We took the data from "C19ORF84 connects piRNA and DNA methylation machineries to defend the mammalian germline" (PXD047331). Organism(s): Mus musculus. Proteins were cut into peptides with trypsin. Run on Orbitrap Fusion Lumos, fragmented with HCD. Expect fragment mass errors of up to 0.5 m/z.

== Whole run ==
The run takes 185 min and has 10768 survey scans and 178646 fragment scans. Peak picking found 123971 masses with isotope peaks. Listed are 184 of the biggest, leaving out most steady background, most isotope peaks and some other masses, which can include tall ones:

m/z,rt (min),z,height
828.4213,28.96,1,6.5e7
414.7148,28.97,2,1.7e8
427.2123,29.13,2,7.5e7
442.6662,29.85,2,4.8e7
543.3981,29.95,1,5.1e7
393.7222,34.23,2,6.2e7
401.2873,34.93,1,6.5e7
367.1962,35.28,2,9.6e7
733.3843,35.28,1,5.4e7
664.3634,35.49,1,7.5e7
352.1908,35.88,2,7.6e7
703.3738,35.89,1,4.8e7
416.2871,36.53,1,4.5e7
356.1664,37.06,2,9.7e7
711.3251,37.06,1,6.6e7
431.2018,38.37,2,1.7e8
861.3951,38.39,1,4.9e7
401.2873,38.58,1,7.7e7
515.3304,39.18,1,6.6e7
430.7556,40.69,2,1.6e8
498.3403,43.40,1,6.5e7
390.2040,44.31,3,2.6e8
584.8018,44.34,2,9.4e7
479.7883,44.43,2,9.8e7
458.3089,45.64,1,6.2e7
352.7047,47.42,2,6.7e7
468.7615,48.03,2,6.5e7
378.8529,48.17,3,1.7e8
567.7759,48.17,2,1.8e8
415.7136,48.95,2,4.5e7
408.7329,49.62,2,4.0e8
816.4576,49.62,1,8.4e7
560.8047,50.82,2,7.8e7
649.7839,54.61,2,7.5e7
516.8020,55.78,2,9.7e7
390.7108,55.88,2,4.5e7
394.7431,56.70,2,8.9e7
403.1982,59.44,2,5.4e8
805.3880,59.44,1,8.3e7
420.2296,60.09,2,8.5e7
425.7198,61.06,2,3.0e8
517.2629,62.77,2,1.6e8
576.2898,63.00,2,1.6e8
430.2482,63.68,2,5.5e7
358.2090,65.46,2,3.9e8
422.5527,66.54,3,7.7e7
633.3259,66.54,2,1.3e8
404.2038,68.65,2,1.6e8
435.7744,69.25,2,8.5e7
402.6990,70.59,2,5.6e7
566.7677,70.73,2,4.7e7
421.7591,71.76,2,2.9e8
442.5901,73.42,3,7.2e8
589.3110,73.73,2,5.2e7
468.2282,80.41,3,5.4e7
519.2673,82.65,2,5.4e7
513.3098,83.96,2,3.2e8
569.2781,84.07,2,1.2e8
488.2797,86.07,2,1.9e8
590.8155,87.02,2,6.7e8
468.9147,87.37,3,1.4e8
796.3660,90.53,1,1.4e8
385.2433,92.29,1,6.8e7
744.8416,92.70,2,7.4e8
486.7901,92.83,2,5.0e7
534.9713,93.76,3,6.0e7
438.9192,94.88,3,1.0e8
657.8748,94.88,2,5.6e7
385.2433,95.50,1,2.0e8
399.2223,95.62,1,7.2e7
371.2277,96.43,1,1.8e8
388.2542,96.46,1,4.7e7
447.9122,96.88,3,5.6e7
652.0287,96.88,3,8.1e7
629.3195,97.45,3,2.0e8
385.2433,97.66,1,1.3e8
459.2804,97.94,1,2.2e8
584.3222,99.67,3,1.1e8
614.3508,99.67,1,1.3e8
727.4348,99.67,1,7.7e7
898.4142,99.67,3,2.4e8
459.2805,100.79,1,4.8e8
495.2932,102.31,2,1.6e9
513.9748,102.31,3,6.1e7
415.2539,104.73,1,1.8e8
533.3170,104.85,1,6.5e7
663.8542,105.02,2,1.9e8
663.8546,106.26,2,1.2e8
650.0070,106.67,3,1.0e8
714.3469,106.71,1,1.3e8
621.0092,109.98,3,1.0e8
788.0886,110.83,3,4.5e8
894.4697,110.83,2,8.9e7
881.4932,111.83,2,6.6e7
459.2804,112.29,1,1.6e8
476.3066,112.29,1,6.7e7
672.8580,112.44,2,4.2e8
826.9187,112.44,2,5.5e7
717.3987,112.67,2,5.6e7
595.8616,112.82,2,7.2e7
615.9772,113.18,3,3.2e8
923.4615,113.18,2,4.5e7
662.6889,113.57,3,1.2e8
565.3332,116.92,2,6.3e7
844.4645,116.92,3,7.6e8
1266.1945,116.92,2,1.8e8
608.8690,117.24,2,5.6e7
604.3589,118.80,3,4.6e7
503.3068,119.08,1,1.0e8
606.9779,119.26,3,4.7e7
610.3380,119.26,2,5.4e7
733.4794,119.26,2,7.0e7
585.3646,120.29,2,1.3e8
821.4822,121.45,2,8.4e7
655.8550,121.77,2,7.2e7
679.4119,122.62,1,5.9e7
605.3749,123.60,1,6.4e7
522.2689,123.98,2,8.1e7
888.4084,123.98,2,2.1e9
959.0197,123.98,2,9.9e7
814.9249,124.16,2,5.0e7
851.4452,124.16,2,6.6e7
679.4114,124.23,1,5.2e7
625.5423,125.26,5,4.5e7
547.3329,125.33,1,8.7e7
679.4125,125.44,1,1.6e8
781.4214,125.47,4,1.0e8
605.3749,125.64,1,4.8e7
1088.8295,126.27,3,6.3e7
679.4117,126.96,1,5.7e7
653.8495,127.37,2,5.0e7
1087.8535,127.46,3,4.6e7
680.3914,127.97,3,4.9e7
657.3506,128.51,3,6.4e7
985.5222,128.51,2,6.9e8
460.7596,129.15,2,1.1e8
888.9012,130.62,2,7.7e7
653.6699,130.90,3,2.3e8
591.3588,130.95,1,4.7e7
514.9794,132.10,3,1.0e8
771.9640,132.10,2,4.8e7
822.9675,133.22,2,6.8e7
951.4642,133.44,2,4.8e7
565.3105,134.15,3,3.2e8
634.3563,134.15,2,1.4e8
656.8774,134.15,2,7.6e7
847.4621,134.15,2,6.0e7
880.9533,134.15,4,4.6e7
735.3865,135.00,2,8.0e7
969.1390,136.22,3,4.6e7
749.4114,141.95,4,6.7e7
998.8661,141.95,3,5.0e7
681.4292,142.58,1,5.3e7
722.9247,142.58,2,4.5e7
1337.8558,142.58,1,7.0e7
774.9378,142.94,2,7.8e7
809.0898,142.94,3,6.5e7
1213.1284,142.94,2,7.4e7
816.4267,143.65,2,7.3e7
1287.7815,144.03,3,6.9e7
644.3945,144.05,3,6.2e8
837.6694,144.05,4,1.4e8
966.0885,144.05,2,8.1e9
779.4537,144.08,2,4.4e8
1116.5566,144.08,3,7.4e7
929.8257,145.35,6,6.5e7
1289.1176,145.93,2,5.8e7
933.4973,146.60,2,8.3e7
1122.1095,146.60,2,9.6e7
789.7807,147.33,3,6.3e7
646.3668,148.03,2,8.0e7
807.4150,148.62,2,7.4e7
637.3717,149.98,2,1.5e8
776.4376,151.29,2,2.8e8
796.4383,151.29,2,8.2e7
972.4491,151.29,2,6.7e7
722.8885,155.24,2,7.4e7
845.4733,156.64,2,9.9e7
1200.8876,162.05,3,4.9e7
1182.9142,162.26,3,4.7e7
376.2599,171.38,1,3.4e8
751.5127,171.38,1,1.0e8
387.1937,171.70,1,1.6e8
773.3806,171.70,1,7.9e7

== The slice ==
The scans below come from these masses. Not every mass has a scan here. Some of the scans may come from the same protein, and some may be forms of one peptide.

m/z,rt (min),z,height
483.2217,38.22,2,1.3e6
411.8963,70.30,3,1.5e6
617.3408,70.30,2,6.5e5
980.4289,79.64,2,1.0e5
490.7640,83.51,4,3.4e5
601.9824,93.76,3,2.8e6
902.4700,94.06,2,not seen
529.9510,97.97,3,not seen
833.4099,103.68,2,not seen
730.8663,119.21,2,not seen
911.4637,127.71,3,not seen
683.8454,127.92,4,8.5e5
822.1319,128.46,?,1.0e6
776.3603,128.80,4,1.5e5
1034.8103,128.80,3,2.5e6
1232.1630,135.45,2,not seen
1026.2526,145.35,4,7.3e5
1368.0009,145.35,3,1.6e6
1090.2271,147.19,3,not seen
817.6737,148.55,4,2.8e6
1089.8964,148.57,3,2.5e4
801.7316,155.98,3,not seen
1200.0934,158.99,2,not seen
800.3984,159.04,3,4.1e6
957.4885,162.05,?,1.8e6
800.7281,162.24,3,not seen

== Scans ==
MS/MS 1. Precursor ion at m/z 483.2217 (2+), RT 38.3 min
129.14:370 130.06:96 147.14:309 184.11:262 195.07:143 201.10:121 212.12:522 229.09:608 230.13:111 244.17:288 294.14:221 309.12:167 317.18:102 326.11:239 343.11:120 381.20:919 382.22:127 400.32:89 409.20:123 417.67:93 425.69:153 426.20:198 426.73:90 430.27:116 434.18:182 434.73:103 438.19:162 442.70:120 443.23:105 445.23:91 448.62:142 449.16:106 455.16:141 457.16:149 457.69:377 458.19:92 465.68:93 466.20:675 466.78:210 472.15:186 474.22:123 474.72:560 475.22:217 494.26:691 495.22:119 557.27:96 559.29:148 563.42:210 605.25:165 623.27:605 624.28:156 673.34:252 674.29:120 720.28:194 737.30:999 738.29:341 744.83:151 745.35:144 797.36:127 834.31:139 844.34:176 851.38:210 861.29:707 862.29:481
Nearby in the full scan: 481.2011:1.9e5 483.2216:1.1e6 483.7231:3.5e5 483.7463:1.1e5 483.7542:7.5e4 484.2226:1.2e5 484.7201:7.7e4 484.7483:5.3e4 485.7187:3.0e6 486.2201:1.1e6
Interpreted peaks:
147.14 y1
294.14 y2
381.20 y3
494.26 y4
623.27 y5
737.30 y6
851.38 y7
426.20 y7++
229.09 b2
343.11 b3
472.15 b4
129.14 y1-H2O
605.25 y5-H2O
720.28 y6-NH3
834.31 y7-NH3
212.12 b2-NH3
326.11 b3-NH3
455.16 b4-NH3
201.10 a2
474.22 parent-H2O++
382.22 y3 13C
495.22 y4 13C
624.28 y5 13C
738.29 y6 13C
Interpretation: NNNELSM[Oxidation]K (confidence 99%)
Source protein: Peroxidasin homolog (Pxdn, Q3UQ28)

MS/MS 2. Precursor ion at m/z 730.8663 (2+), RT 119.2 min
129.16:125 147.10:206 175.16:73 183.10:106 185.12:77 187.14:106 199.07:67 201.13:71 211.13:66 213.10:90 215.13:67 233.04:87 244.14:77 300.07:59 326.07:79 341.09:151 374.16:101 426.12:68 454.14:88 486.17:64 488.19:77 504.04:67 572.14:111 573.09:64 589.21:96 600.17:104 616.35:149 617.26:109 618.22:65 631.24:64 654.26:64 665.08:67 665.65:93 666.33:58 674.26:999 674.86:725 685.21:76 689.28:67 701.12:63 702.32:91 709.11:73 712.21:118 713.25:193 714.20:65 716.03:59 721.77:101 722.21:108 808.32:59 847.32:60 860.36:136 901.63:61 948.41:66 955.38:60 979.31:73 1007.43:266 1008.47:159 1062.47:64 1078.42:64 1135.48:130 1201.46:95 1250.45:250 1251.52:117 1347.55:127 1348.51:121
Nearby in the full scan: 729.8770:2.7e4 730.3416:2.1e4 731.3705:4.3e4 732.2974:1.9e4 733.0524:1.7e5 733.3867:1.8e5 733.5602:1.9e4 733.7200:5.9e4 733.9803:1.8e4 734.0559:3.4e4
Interpreted peaks:
147.10 y1
374.16 y3
616.35 y5
860.36 y7
1007.43 y8
1078.42 y9
1135.48 y10
1250.45 y11
1347.55 y12
674.26 y12++
211.13 b2
326.07 b3
454.14 b5
1201.46 b11
486.17 y4-NH3
712.21 b7-H2O
713.25 b7-NH3
183.10 a2
426.12 a5
702.32 a7
721.77 parent-H2O++
1008.47 y8 13C
1251.52 y11 13C
1348.51 y12 13C
Interpretation: IPN[Deamidated]GAFEDLENLK (confidence 99%)
Source protein: Peroxidasin homolog (Pxdn, Q3UQ28)

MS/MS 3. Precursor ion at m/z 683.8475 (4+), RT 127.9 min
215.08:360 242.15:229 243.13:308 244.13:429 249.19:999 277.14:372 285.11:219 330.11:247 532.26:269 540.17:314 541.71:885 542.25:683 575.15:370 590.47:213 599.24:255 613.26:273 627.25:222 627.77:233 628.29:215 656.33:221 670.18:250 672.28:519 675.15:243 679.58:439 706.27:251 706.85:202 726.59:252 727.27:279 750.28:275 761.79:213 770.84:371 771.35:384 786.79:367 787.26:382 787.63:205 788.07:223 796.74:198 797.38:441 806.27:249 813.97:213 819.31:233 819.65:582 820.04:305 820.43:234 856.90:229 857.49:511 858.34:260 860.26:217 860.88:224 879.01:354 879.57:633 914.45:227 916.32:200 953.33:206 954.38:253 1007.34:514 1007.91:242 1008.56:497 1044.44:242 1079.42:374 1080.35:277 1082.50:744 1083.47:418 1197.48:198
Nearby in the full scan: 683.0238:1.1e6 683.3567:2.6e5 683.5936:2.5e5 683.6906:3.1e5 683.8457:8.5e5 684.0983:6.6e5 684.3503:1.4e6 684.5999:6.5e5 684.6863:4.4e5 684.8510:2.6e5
Interpreted peaks:
244.13 y2
1082.50 y9
541.71 y9++
1197.48 y10
599.24 y10++
656.33 y11++
706.27 y12++
771.35 y13++
819.65 y20+++
277.14 b2
1079.42 b8
540.17 b8++
672.28 b5-H2O
249.19 a2
679.58 parent-H2O++++
1080.35 b8 13C
1083.47 y9 13C
Interpretation: YLYLHFNQIETLDPESFQHLPK (confidence 90%)
Source protein: a variant or close relative of Peroxidasin homolog (Pxdn, Q3UQ28)

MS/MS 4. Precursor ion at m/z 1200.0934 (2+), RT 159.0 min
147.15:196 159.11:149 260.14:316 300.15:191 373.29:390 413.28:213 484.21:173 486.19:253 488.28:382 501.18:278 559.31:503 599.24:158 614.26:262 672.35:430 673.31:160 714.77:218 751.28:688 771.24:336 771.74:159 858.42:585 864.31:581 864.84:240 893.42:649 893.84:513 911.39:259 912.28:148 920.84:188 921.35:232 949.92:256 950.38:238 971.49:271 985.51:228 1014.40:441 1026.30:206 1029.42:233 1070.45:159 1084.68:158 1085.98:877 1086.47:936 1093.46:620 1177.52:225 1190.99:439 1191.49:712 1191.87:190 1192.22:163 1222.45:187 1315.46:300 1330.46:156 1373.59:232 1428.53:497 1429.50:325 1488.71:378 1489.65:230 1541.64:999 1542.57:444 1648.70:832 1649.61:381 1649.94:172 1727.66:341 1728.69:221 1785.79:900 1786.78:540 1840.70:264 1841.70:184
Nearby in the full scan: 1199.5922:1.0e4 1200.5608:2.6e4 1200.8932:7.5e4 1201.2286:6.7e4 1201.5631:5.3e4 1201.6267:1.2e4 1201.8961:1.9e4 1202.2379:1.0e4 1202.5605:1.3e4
Interpreted peaks:
147.15 y1
260.14 y2
373.29 y3
488.28 y4
559.31 y5
672.35 y6
858.42 y7
971.49 y8
1084.68 y9
1373.59 y11
1488.71 y12
1648.70 y13
1785.79 y14
893.84 y14++
949.92 y15++
985.51 y16++
1086.47 y18++
501.18 b5
614.26 b6
751.28 b7
911.39 b8
1026.30 b9
1315.46 b11
1428.53 b12
714.77 b12++
1541.64 b13
771.24 b13++
1727.66 b14
864.31 b14++
1840.70 b15
920.84 b15++
1070.45 b18++
484.21 b5-NH3
1191.49 parent-H2O++
159.11 W immonium
673.31 y6 13C
912.28 b8 13C
1429.50 b12 13C
1489.65 y12 13C
1542.57 b13 13C
1649.61 y13 13C
1728.69 b14 13C
1786.78 y14 13C
1841.70 b15 13C
Interpretation: LDSNALHC[Carbamidomethyl]DC[Carbamidomethyl]EILWLADLLK (confidence 99%)
Source protein: Peroxidasin homolog (Pxdn, Q3UQ28)

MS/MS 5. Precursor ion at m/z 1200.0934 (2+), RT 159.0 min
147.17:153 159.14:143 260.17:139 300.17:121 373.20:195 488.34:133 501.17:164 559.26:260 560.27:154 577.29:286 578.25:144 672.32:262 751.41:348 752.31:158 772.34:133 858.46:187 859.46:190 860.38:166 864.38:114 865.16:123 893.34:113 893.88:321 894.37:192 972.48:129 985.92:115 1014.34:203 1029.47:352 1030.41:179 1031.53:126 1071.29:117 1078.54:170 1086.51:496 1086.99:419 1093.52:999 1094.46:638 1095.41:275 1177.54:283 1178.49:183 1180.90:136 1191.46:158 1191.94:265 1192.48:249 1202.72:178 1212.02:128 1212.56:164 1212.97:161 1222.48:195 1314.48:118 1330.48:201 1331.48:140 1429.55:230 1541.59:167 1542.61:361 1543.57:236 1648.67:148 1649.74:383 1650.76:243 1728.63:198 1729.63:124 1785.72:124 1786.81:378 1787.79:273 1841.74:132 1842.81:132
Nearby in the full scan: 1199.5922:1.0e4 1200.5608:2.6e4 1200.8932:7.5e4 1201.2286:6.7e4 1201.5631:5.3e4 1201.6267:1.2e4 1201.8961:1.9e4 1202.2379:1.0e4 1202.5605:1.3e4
The same precursor as scan 4 and at about the same time. The peaks in common include scan 4's y4, y5, y6, y7, y13, y14, y14++ and y18++.
Interpreted peaks:
147.17 y1
260.17 y2
373.20 y3
488.34 y4
559.26 y5
672.32 y6
858.46 y7
1648.67 y13
1785.72 y14
893.88 y14++
1086.51 y18++
501.17 b5
751.41 b7
1541.59 b13
864.38 b14++
894.37 b8-NH3
159.14 W immonium
752.31 b7 13C
Interpretation: LDSNALHC[Carbamidomethyl]DC[Carbamidomethyl]EILWLADLLK (confidence 99%)
Source protein: Peroxidasin homolog (Pxdn, Q3UQ28)

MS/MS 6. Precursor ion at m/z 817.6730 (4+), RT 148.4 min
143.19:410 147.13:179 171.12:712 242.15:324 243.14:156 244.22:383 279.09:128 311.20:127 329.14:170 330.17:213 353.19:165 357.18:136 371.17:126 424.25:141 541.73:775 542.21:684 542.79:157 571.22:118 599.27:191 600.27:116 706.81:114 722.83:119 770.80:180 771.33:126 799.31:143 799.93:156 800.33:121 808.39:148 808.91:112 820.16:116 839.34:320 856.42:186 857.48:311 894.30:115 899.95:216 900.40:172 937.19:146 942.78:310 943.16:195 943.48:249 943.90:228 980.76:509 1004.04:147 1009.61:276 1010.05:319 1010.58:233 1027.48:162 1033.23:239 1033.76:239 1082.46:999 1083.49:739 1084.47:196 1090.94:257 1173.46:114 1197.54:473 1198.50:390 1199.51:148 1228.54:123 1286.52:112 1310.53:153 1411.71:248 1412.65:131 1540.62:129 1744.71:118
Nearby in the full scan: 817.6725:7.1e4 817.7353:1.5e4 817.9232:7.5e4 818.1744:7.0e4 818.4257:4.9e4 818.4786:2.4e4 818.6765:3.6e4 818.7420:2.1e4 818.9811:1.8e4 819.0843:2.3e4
Interpreted peaks:
147.13 y1
244.22 y2
357.18 y3
856.42 y7
1082.46 y9
541.73 y9++
1197.54 y10
599.27 y10++
1310.53 y11
1411.71 y12
770.80 y13++
1090.94 y18++
1228.54 y20++
857.48 y21+++
899.95 y22+++
942.78 y23+++
980.76 y24+++
1009.61 y25+++
1033.23 y26+++
171.12 b2
242.15 b3
329.14 b4
571.22 b6
808.39 b14++
311.20 b4-H2O
424.25 b5-H2O
143.19 a2
1540.62 y13 or y26-H2O++
1083.49 y9 13C
1198.50 y10 13C
1412.65 y12 13C
Interpretation: GLASLEQLYLHFNQIETLDPESFQHLPK (confidence 99%)
Source protein: Peroxidasin homolog (Pxdn, Q3UQ28)

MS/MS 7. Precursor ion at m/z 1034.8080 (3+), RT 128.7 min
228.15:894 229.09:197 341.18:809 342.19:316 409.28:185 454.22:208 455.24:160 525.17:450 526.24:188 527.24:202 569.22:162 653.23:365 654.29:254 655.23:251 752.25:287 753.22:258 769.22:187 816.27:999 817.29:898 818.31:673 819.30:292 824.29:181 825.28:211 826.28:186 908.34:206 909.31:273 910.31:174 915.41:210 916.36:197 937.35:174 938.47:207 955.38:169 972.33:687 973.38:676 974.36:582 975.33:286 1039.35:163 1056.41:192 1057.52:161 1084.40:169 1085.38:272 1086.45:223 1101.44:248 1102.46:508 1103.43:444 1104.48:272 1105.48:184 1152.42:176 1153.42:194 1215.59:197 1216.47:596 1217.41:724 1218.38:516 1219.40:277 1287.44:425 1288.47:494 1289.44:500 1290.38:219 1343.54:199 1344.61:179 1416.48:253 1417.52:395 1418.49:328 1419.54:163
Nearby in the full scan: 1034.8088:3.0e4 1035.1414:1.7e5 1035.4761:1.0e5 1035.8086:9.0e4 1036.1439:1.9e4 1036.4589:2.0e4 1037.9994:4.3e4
Interpreted peaks:
525.17 y4
653.23 y5
816.27 y6
915.41 y7
972.33 y8
1101.44 y9
1216.47 y10
1287.44 y11
1416.48 y12
228.15 b2
341.18 b3
454.22 b4
569.22 b5
1102.46 b10
1215.59 b11
1343.54 b12
908.34 b16++
1289.44 b23++
824.29 b8-H2O
825.28 b8-NH3
938.47 b9-NH3
955.38 b9 or y8-NH3
1084.40 y9-NH3 or b10-H2O
1085.38 b10-NH3 or b20-H2O++
526.24 y4 13C
1103.43 b10 13C
1344.61 b12 13C
Interpretation: LNLLDDGTLM[Oxidation]IQNTQEADEGVYQC[Carbamidomethyl]M[Oxidation]AK (confidence 99%)
Source protein: Peroxidasin homolog (Pxdn, Q3UQ28)

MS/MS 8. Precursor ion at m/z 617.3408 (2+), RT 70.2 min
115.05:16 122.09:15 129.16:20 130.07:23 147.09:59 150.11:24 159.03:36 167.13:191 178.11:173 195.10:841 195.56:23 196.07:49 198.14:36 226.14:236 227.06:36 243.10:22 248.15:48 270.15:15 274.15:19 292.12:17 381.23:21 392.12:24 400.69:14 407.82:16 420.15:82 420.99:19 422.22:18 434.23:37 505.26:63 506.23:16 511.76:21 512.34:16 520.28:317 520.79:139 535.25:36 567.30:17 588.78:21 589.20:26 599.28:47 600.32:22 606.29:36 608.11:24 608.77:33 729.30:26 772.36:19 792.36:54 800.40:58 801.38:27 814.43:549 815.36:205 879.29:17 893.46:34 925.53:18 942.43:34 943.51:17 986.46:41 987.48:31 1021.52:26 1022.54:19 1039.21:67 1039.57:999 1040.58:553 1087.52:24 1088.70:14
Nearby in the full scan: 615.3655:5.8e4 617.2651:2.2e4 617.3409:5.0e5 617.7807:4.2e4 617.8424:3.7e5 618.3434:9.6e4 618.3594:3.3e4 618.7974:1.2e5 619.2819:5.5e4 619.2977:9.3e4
Interpreted peaks:
147.09 y1
248.15 y2
434.23 y3
505.26 y4
814.43 y7
942.43 y8
1039.57 y9
520.28 y9++
588.78 y10++
195.10 b2
292.12 b3
420.15 b4
729.30 b7
800.40 b8
986.46 b9
1087.52 b10
129.16 y1-H2O
130.07 y1-NH3
1021.52 y9-H2O
178.11 b2-NH3
274.15 b3-H2O
599.28 b6-NH3
167.13 a2
392.12 a4
159.03 W immonium
420.99 b4 13C
506.23 y4 13C
801.38 b8 13C
815.36 y7 13C
943.51 y8 13C
987.48 b9 13C
1040.58 y9 13C
1088.70 b10 13C
Interpretation: GHPQPVIAWTK (confidence 99%)
Source protein: Peroxidasin homolog (Pxdn, Q3UQ28)

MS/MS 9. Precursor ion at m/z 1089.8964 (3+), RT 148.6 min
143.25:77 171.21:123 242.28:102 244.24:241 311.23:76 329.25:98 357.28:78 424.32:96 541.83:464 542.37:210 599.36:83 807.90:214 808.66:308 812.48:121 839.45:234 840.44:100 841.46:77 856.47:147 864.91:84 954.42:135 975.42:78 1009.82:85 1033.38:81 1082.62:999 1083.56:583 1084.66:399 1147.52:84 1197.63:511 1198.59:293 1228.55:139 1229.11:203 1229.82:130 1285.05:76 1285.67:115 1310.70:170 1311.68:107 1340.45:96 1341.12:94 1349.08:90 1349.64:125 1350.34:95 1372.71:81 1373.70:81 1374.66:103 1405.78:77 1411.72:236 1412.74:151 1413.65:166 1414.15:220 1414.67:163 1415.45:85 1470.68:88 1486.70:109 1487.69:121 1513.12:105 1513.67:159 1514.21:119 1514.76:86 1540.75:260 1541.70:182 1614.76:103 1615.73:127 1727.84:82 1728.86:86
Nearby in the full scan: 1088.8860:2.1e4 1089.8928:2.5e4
Same neutral mass as scan 6, in a different charge state and at about the same time. Shared peaks include scan 6's y9, y9++, y10, y10++, y11, y12, y25+++ and y26+++.
Interpreted peaks:
244.24 y2
357.28 y3
856.47 y7
1082.62 y9
541.83 y9++
1197.63 y10
599.36 y10++
1310.70 y11
1411.72 y12
1540.75 y13
1147.52 y19++
1229.11 y20++
1285.05 y21++
1349.64 y22++
1414.15 y23++
1470.68 y24++
1513.67 y25++
1009.82 y25+++
1033.38 y26+++
171.21 b2
242.28 b3
329.25 b4
812.48 b8
975.42 b9
1372.71 b12
1486.70 b13
1614.76 b14
807.90 b14++
1727.84 b15
864.91 b15++
1513.12 b26++
839.45 y7-NH3
1340.45 y22-H2O++
311.23 b4-H2O
424.32 b5-H2O
143.25 a2
840.44 y7-NH3 13C
1083.56 y9 13C
1198.59 y10 13C
1311.68 y11 13C
1373.70 b12 13C
1412.74 y12 13C
1487.69 b13 13C
1541.70 y13 13C
1615.73 b14 13C
1728.86 b15 13C
Interpretation: GLASLEQLYLHFNQIETLDPESFQHLPK (confidence 99%)
Source protein: Peroxidasin homolog (Pxdn, Q3UQ28)

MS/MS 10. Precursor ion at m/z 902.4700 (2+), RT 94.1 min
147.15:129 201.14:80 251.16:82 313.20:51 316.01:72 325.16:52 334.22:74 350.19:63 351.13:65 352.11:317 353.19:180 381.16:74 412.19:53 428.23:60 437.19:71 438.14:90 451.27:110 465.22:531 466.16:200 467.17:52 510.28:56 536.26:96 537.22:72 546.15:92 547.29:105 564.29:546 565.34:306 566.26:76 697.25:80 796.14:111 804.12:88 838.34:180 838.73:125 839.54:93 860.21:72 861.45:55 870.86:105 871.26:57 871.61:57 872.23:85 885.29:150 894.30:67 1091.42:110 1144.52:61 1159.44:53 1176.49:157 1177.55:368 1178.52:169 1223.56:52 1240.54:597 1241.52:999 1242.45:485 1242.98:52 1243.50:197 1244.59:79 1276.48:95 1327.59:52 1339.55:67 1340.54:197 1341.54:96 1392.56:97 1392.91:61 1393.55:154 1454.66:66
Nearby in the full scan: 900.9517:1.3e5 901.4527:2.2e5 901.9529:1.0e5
Interpreted peaks:
147.15 y1
381.16 y3
510.28 y4
838.34 y7
1240.54 y11
1339.55 y12
352.11 b3
465.22 b4
564.29 b5
1223.56 y11-NH3
334.22 b3-H2O
546.15 b5-H2O
547.29 b5-NH3
437.19 a4
536.26 a5
466.16 b4 13C
Interpretation: ITHLVPGTFSQLESM[Oxidation]K (confidence 90%)
Source protein: Peroxidasin homolog (Pxdn, Q3UQ28)

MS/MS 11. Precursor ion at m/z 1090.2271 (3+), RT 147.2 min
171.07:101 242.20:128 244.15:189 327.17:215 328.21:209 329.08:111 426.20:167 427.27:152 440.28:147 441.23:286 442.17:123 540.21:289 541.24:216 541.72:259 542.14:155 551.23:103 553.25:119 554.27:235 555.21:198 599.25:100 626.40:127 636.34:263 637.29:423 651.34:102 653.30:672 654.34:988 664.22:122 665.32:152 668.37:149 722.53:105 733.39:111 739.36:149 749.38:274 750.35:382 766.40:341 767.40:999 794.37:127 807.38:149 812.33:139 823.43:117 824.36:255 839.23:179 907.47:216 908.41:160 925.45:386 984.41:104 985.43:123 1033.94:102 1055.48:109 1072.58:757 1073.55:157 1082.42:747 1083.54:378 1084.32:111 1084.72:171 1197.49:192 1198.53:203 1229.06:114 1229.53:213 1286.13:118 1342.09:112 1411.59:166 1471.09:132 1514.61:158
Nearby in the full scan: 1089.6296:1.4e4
Interpreted peaks:
244.15 y2
985.43 y8
1082.42 y9
1197.49 y10
599.25 y10++
1411.59 y12
1229.06 y20++
171.07 b2
242.20 b3
812.33 b8
553.25 b6-H2O
794.37 b8-H2O
1083.54 y9 13C
Interpretation: GLASLEQLYLHFNQIETLDPESFQHLPK selected as M+1 (confidence 50%) or GLASLEQLYLHFN[Deamidated]QIETLDPESFQHLPK (confidence 25%) or GLASLEQLYLHFNQ[Deamidated]IETLDPESFQHLPK (confidence 10%)
Source protein: Peroxidasin homolog (Pxdn, Q3UQ28)

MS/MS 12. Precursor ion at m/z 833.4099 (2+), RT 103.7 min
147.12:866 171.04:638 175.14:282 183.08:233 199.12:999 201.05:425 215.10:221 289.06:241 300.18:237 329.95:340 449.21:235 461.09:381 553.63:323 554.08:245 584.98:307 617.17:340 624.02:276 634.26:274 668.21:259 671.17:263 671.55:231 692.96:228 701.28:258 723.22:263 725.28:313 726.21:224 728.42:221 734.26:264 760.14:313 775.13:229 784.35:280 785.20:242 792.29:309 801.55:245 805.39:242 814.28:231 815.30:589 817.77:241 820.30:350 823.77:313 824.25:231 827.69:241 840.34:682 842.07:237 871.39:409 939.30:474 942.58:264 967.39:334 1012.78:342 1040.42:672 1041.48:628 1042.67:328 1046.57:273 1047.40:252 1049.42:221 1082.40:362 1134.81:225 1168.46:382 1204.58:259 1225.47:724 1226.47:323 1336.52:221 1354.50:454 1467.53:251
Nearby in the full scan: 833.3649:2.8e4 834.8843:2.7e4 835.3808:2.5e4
Interpreted peaks:
147.12 y1
289.06 y3
449.21 y4
725.28 y6
840.34 y7
939.30 y8
1040.42 y9
1168.46 y10
584.98 y10++
1225.47 y11
1354.50 y12
1467.53 y13
734.26 y13++
784.35 y14++
199.12 b2
201.05 y2-NH3
1336.52 y12-H2O
171.04 a2
824.25 parent-H2O++
1226.47 y11 13C
Interpretation: VVIEGQTVDFQ[Deamidated]C[Carbamidomethyl]AAK (confidence 98%)
Source protein: Peroxidasin homolog (Pxdn, Q3UQ28)

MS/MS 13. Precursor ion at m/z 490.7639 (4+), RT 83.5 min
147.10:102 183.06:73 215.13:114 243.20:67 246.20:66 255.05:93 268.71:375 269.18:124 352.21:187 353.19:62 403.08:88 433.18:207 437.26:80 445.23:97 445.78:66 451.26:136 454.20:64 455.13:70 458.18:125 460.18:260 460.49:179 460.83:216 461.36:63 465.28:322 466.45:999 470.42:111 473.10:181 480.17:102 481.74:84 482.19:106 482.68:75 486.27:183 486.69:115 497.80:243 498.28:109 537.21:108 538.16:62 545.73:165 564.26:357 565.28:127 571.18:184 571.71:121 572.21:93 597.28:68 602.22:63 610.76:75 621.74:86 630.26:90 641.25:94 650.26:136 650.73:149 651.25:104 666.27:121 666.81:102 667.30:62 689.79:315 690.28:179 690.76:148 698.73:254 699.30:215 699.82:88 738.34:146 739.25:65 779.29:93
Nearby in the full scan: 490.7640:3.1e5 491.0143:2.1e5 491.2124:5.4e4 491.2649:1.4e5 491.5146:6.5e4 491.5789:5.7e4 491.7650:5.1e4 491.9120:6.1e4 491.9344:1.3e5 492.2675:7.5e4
Against scan 10, the neutral mass is about 156.10 Da heavier. The peaks in common include that scan's b3, b4 and b5. Moved by the same mass: that scan's y3 to 537.21 (y4 here), y4 to 666.27 (y5 here).
Interpreted peaks:
537.21 y4
666.27 y5
779.29 y6
454.20 y7++
497.80 y8++
621.74 y10++
650.26 y11++
466.45 y12+++
215.13 b2
352.21 b3
465.28 b4
564.26 b5
433.18 y3-NH3
353.19 b3 13C
565.28 b5 13C
Interpretation: ITHLVPGTFSQLESM[Oxidation]KR (confidence 99%)
Source protein: Peroxidasin homolog (Pxdn, Q3UQ28)

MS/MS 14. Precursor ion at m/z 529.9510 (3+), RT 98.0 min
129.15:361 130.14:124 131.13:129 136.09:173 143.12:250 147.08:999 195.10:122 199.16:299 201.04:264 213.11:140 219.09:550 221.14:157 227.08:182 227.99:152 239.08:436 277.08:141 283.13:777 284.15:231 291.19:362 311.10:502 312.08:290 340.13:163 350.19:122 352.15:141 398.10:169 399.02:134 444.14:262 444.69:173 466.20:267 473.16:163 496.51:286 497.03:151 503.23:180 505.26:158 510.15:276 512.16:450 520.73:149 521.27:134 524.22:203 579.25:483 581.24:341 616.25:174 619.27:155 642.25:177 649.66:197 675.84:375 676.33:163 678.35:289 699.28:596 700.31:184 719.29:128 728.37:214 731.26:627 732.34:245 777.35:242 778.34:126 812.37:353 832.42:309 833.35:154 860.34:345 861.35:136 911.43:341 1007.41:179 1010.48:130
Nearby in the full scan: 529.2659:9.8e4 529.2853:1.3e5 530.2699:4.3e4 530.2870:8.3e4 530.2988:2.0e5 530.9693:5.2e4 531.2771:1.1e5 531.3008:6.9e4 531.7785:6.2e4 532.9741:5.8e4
Compared with scan 2, this peptide measures about 127.11 Da heavier. Recurring here: scan 2's y1, y5, y7 and y8. Moved by the same mass: that scan's b5 to 581.24 (b6 here).
Interpreted peaks:
147.08 y1
503.23 y4
616.25 y5
731.26 y6
860.34 y7
1007.41 y8
227.08 b4++
510.15 b5
581.24 b6
291.19 b6++
728.37 b7
311.10 a3
732.34 y6 13C
861.35 y7 13C
Interpretation: KIPNGAFEDLENLK (confidence 99%)
Source protein: Peroxidasin homolog (Pxdn, Q3UQ28)

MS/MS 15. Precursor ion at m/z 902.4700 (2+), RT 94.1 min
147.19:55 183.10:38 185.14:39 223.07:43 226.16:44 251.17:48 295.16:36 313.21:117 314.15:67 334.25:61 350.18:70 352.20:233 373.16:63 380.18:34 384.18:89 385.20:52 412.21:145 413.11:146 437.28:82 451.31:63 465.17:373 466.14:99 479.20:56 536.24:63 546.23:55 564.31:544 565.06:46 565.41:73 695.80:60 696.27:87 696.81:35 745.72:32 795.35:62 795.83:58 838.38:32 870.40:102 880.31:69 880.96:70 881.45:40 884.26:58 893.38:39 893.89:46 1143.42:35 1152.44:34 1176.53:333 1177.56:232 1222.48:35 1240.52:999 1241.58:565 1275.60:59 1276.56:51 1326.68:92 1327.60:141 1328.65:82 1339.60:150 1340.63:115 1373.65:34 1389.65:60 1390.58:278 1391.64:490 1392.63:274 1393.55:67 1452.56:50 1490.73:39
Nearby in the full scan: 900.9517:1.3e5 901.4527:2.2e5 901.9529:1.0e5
The same precursor as scan 10 and at about the same time. Recurring here: that scan's b3, b4, b5, y1, y7, y11 and y12.
Interpreted peaks:
147.19 y1
838.38 y7
1143.42 y10
1240.52 y11
1339.60 y12
1452.56 y13
795.35 y14++
352.20 b3
465.17 b4
564.31 b5
1222.48 y11-H2O
334.25 b3-H2O
546.23 b5-H2O
437.28 a4
536.24 a5
893.38 parent-H2O++
466.14 b4 13C
1241.58 y11 13C
1340.63 y12 13C
Interpretation: ITHLVPGTFSQLESM[Oxidation]K (confidence 90%)
Source protein: Peroxidasin homolog (Pxdn, Q3UQ28)

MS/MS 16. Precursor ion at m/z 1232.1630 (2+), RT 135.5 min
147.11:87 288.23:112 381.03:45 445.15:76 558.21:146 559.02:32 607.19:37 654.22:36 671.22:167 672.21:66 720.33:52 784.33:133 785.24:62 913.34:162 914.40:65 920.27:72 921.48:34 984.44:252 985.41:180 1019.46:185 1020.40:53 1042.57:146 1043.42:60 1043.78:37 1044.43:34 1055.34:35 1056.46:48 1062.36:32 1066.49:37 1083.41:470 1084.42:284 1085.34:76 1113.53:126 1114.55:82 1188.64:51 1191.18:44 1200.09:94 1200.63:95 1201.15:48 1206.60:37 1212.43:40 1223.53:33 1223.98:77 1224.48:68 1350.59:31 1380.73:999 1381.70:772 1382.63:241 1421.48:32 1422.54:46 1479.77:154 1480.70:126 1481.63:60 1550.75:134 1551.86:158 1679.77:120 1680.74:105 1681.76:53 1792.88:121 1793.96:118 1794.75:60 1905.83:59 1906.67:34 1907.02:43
Interpreted peaks:
288.23 y2
1042.57 y9
1113.53 y10
1380.73 y13
1479.77 y14
1550.75 y15
1679.77 y16
1792.88 y17
445.15 b3
558.21 b4
671.22 b5
784.33 b6
913.34 b7
984.44 b8
1083.41 b9
1350.59 b12
654.22 b5-NH3
1066.49 b9-NH3
1055.34 a9
559.02 b4 13C
672.21 b5 13C
785.24 b6 13C
914.40 b7 13C
985.41 b8 13C
1043.42 y9 13C
1084.42 b9 13C
1114.55 y10 13C
1381.70 y13 13C
1480.70 y14 13C
1551.86 y15 13C
1680.74 y16 13C
1793.96 y17 13C
Interpretation: C[Carbamidomethyl]M[Oxidation]HLLLEAVPAVAPQTSILDLR (confidence 99%)
Source protein: Peroxidasin homolog (Pxdn, Q3UQ28)

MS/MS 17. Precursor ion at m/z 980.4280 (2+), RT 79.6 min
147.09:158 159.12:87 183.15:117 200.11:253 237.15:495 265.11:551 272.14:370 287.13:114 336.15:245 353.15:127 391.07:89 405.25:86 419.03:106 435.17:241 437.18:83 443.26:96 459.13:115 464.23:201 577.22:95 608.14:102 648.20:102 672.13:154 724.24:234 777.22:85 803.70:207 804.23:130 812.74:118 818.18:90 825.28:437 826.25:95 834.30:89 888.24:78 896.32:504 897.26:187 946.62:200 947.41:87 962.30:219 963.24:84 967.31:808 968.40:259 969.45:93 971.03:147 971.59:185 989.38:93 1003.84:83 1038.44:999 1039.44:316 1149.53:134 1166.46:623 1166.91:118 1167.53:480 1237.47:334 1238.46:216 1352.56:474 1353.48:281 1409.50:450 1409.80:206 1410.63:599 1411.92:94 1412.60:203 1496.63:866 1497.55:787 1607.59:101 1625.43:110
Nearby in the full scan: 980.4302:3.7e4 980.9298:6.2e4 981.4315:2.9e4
Interpreted peaks:
272.14 y2
435.17 y3
724.24 y5
825.28 y6
896.32 y7
967.31 y8
1038.44 y9
1166.46 y10
1237.47 y11
1352.56 y12
1409.50 y13
1496.63 y14
812.74 y15++
265.11 b2
336.15 b3
464.23 b4
608.14 b6
1149.53 y10-NH3
1607.59 y15-NH3
777.22 b8-NH3
237.15 a2
971.59 parent-H2O++
826.25 y6 13C
897.26 y7 13C
968.40 y8 13C
1039.44 y9 13C
1238.46 y11 13C
1353.48 y12 13C
1497.55 y14 13C
Interpretation: TYAQSGN[Deamidated]AQAAATC[Carbamidomethyl]EYPR (confidence 80%) or TYAQSGNAQ[Deamidated]AAATC[Carbamidomethyl]EYPR (confidence 15%)
Source protein: Peroxidasin homolog (Pxdn, Q3UQ28)

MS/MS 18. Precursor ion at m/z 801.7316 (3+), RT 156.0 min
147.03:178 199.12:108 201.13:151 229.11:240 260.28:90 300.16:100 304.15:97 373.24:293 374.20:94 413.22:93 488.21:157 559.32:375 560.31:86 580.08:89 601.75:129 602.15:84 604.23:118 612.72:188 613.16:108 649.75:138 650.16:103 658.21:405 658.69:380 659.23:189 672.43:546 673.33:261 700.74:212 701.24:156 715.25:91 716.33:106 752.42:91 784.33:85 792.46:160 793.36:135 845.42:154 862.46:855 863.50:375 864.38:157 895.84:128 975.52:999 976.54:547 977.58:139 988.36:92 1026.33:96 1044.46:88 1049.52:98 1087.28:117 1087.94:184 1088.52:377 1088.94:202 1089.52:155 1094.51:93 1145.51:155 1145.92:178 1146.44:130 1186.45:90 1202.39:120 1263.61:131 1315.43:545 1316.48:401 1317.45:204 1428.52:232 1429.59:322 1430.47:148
Against scan 4, this peptide measures about 4.00 Da heavier. Shared peaks include scan 4's b11, b12, b12++, y1, y2, y3, y5 and y6. Shifted by that mass, divided by the ion's charge: that scan's y7 to 862.46, y8 to 975.52, y14++ to 895.84.
Interpreted peaks:
147.03 y1
260.28 y2
373.24 y3
559.32 y5
672.43 y6
862.46 y7
975.52 y8
895.84 y14++
1044.46 y17++
1087.94 y18++
1145.92 y19++
229.11 b2
1026.33 b9
1186.45 b10
1315.43 b11
658.21 b11++
1428.52 b12
715.25 b12++
845.42 y7-NH3
413.22 b4-NH3
201.13 a2
488.21 y4 or y8++
649.75 b11-NH3++ or b11-H2O++
374.20 y3 13C
560.31 y5 13C
673.33 y6 13C
863.50 y7 13C
976.54 y8 13C
1316.48 b11 13C
Interpretation: LDSNALHC[Carbamidomethyl]DC[Carbamidomethyl]EILW[Trp->Kynurenin]LADLLK (confidence 90%)
Source protein: Peroxidasin homolog (Pxdn, Q3UQ28)

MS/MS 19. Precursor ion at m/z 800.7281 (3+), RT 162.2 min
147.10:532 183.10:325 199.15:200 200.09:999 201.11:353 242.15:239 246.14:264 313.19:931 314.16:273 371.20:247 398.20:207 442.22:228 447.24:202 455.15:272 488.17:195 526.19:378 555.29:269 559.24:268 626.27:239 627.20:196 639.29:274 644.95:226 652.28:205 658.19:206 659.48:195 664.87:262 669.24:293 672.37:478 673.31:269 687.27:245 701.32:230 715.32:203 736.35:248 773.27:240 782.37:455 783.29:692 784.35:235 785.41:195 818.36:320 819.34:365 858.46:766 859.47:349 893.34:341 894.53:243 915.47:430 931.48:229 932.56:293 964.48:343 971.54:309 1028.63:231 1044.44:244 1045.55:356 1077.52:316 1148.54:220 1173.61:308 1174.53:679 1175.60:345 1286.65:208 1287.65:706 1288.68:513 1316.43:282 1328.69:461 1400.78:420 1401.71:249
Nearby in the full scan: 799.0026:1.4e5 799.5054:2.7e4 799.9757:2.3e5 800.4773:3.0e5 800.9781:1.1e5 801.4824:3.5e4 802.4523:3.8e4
Interpreted peaks:
147.10 y1
488.17 y4
559.24 y5
672.37 y6
858.46 y7
971.54 y8
687.27 y11++
893.34 y14++
658.19 b11++
242.15 y2-H2O
673.31 y6 13C
859.47 y7 13C
Interpretation: LDSNALHC[Carbamidomethyl]DC[Carbamidomethyl]EILWLADLLK selected as M+1 (confidence 65%) or LDSN[Deamidated]ALHC[Carbamidomethyl]DC[Carbamidomethyl]EILWLADLLK (confidence 20%)
Source protein: Peroxidasin homolog (Pxdn, Q3UQ28)

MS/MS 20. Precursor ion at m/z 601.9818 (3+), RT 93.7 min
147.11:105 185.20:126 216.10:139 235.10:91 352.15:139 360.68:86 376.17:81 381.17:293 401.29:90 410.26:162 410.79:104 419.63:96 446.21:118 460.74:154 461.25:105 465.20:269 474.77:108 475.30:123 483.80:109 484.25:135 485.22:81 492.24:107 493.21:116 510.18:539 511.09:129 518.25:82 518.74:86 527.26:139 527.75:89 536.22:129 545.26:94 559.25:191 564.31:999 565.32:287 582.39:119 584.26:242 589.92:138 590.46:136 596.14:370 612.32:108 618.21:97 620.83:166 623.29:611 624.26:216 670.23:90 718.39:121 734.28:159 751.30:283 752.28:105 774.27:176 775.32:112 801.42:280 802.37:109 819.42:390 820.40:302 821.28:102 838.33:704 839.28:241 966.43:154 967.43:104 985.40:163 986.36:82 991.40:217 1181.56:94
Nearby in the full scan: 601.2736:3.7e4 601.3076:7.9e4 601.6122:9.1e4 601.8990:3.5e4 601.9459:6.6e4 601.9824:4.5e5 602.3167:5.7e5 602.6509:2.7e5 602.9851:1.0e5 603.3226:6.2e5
Same neutral mass as scan 10, at another charge and at about the same time. The peaks in common include scan 10's b3, b4, b5, y1, y3, y4 and y7.
Interpreted peaks:
147.11 y1
381.17 y3
510.18 y4
623.29 y5
751.30 y6
376.17 y6++
838.33 y7
419.63 y7++
985.40 y8
620.83 y11++
670.23 y12++
352.15 b3
465.20 b4
564.31 b5
718.39 b7
819.42 b8
410.26 b8++
966.43 b9
483.80 b9++
527.26 b10++
1181.56 b11
734.28 y6-NH3
801.42 b8-H2O
401.29 b8-H2O++
474.77 b9-H2O++
518.25 b10-H2O++
582.39 b11-H2O++
493.21 y8++ or y4-NH3
596.14 parent-H2O+++
511.09 y4 13C
565.32 b5 13C
624.26 y5 13C
752.28 y6 13C
802.37 b8-H2O 13C
839.28 y7 13C
967.43 b9 13C
986.36 y8 13C
Interpretation: ITHLVPGTFSQLESM[Oxidation]K (confidence 99%)
Source protein: Peroxidasin homolog (Pxdn, Q3UQ28)

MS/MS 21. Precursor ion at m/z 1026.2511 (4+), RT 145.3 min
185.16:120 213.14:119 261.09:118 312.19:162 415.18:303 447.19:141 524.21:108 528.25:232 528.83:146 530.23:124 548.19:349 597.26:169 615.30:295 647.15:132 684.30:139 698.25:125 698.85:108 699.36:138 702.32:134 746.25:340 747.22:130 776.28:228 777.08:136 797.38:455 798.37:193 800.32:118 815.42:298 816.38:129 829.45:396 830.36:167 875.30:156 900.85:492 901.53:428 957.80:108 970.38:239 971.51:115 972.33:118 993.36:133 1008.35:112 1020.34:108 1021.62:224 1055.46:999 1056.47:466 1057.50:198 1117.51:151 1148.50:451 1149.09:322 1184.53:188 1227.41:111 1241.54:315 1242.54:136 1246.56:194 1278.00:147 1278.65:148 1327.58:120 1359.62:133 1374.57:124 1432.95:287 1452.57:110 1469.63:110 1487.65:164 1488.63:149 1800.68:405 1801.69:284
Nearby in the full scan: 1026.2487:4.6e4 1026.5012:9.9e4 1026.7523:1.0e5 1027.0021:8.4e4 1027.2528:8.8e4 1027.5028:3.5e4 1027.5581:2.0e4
Interpreted peaks:
261.09 y2
447.19 y3
548.19 y4
829.45 y7
415.18 y7++
1055.46 y9
528.25 y9++
1184.53 y10
1241.54 y11
1800.68 y16
900.85 y16++
615.30 b6
702.32 b7
815.42 b8
530.23 y4-H2O
597.26 b6-H2O
684.30 b7-H2O
797.38 b8-H2O
972.33 b19-H2O++
798.37 b8-H2O 13C
816.38 b8 13C
830.36 y7 13C
1056.47 y9 13C
1242.54 y11 13C
1801.69 y16 13C
Interpretation: VTPVFASIPSDM[Oxidation]TVEVGTNVQLPC[Carbamidomethyl]SSQGEPEPAITWNK (confidence 90%)
Source protein: Peroxidasin homolog (Pxdn, Q3UQ28)

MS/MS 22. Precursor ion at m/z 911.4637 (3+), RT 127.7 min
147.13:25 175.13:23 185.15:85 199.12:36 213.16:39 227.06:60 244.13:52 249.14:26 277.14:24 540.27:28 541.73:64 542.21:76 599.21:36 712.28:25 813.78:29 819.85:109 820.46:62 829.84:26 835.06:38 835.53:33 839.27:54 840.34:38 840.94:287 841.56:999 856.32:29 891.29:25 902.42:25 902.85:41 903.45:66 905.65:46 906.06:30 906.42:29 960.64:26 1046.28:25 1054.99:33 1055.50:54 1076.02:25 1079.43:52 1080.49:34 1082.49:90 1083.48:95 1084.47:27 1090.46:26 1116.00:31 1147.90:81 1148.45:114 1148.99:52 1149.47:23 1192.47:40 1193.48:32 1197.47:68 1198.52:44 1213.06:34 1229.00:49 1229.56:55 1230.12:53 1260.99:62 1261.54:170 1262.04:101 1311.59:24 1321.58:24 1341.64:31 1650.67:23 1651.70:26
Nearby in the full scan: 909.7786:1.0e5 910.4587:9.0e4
The same neutral mass as scan 3, at another charge and at about the same time. The peaks in common include that scan's b8, b8++, y2, y9, y9++, y10, y10++ and y20+++.
Interpreted peaks:
147.13 y1
244.13 y2
856.32 y7
1082.49 y9
541.73 y9++
1197.47 y10
599.21 y10++
891.29 y15++
1090.46 y18++
819.85 y20+++
277.14 b2
1079.43 b8
540.27 b8++
1192.47 b9
1321.58 b10
1650.67 b13
227.06 y2-NH3
249.14 a2
1080.49 b8 13C
1193.48 b9 13C
1198.52 y10 13C
1651.70 b13 13C
Interpretation: YLYLHFNQIETLDPESFQHLPK (confidence 99%)
Source protein: a variant or close relative of Peroxidasin homolog (Pxdn, Q3UQ28)

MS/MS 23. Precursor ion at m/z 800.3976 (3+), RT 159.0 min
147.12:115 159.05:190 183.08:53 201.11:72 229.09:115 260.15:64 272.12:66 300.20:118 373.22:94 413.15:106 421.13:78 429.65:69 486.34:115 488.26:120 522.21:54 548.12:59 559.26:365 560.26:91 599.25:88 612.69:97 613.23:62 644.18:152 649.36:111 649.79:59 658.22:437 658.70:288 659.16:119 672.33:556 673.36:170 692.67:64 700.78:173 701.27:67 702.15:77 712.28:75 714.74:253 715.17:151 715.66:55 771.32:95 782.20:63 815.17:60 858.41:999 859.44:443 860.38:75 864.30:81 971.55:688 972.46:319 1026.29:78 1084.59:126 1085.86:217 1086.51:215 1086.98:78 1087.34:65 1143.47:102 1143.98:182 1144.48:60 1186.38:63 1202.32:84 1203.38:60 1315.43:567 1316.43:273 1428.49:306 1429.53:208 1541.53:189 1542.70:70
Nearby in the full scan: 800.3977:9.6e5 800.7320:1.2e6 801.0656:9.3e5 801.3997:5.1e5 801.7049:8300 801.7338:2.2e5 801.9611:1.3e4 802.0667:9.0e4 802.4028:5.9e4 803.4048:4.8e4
Same neutral mass as scan 4, at another charge and at about the same time. Shared peaks include that scan's y2, y3, y4, y5, y6, y7, y8 and y9.
Interpreted peaks:
147.12 y1
260.15 y2
373.22 y3
488.26 y4
559.26 y5
672.33 y6
858.41 y7
429.65 y7++
971.55 y8
486.34 y8++
1084.59 y9
1085.86 y18++
1143.98 y19++
229.09 b2
1026.29 b9
1186.38 b10
1315.43 b11
658.22 b11++
1428.49 b12
714.74 b12++
1541.53 b13
771.32 b13++
864.30 b14++
413.15 b4-NH3
649.36 b11-H2O++
201.11 a2
159.05 W immonium
560.26 y5 13C
673.36 y6 13C
859.44 y7 13C
972.46 y8 13C
1316.43 b11 13C
1429.53 b12 13C
1542.70 b13 13C
Interpretation: LDSNALHC[Carbamidomethyl]DC[Carbamidomethyl]EILWLADLLK (confidence 99%)
Source protein: Peroxidasin homolog (Pxdn, Q3UQ28)

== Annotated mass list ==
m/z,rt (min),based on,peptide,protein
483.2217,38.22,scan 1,NNNELSM[Oxidation]K,Pxdn
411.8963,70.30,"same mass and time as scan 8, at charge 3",GHPQPVIAWTK,Pxdn
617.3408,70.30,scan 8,GHPQPVIAWTK,Pxdn
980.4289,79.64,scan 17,TYAQSGN[Deamidated]AQAAATC[Carbamidomethyl]EYPR (site uncertain),Pxdn
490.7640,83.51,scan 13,ITHLVPGTFSQLESM[Oxidation]KR,Pxdn
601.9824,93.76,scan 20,ITHLVPGTFSQLESM[Oxidation]K,Pxdn
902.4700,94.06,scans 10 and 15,ITHLVPGTFSQLESM[Oxidation]K,Pxdn
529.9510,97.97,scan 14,KIPNGAFEDLENLK,Pxdn
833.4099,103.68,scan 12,VVIEGQTVDFQ[Deamidated]C[Carbamidomethyl]AAK,Pxdn
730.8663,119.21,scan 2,IPN[Deamidated]GAFEDLENLK,Pxdn
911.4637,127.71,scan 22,YLYLHFNQIETLDPESFQHLPK,a variant or close relative of Pxdn
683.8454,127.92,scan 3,YLYLHFNQIETLDPESFQHLPK,a variant or close relative of Pxdn
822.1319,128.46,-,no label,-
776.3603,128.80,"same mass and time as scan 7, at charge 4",LNLLDDGTLM[Oxidation]IQNTQEADEGVYQC[Carbamidomethyl]M[Oxidation]AK,Pxdn
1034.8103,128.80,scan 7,LNLLDDGTLM[Oxidation]IQNTQEADEGVYQC[Carbamidomethyl]M[Oxidation]AK,Pxdn
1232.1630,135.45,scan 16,C[Carbamidomethyl]M[Oxidation]HLLLEAVPAVAPQTSILDLR,Pxdn
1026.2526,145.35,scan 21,VTPVFASIPSDM[Oxidation]TVEVGTNVQLPC[Carbamidomethyl]SSQGEPEPAITWNK,Pxdn
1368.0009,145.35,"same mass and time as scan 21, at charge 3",VTPVFASIPSDM[Oxidation]TVEVGTNVQLPC[Carbamidomethyl]SSQGEPEPAITWNK,Pxdn
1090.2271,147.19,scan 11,GLASLEQLYLHFNQIETLDPESFQHLPK selected as M+1 (modification uncertain),Pxdn
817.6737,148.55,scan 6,GLASLEQLYLHFNQIETLDPESFQHLPK,Pxdn
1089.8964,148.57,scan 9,GLASLEQLYLHFNQIETLDPESFQHLPK,Pxdn
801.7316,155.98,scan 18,LDSNALHC[Carbamidomethyl]DC[Carbamidomethyl]EILW[Trp->Kynurenin]LADLLK,Pxdn
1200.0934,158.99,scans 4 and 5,LDSNALHC[Carbamidomethyl]DC[Carbamidomethyl]EILWLADLLK,Pxdn
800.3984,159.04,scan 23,LDSNALHC[Carbamidomethyl]DC[Carbamidomethyl]EILWLADLLK,Pxdn
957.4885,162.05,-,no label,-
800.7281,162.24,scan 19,LDSNALHC[Carbamidomethyl]DC[Carbamidomethyl]EILWLADLLK selected as M+1 (uncertain),Pxdn

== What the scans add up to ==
- Scans 1, 2, 3, 4, 5, 6, 7, 8, 9, 10, 11, 12, 13, 14, 15, 16, 17, 18, 19, 20, 21, 22 and 23: 14 peptides of Peroxidasin homolog (Pxdn, Q3UQ28) or of its close relatives.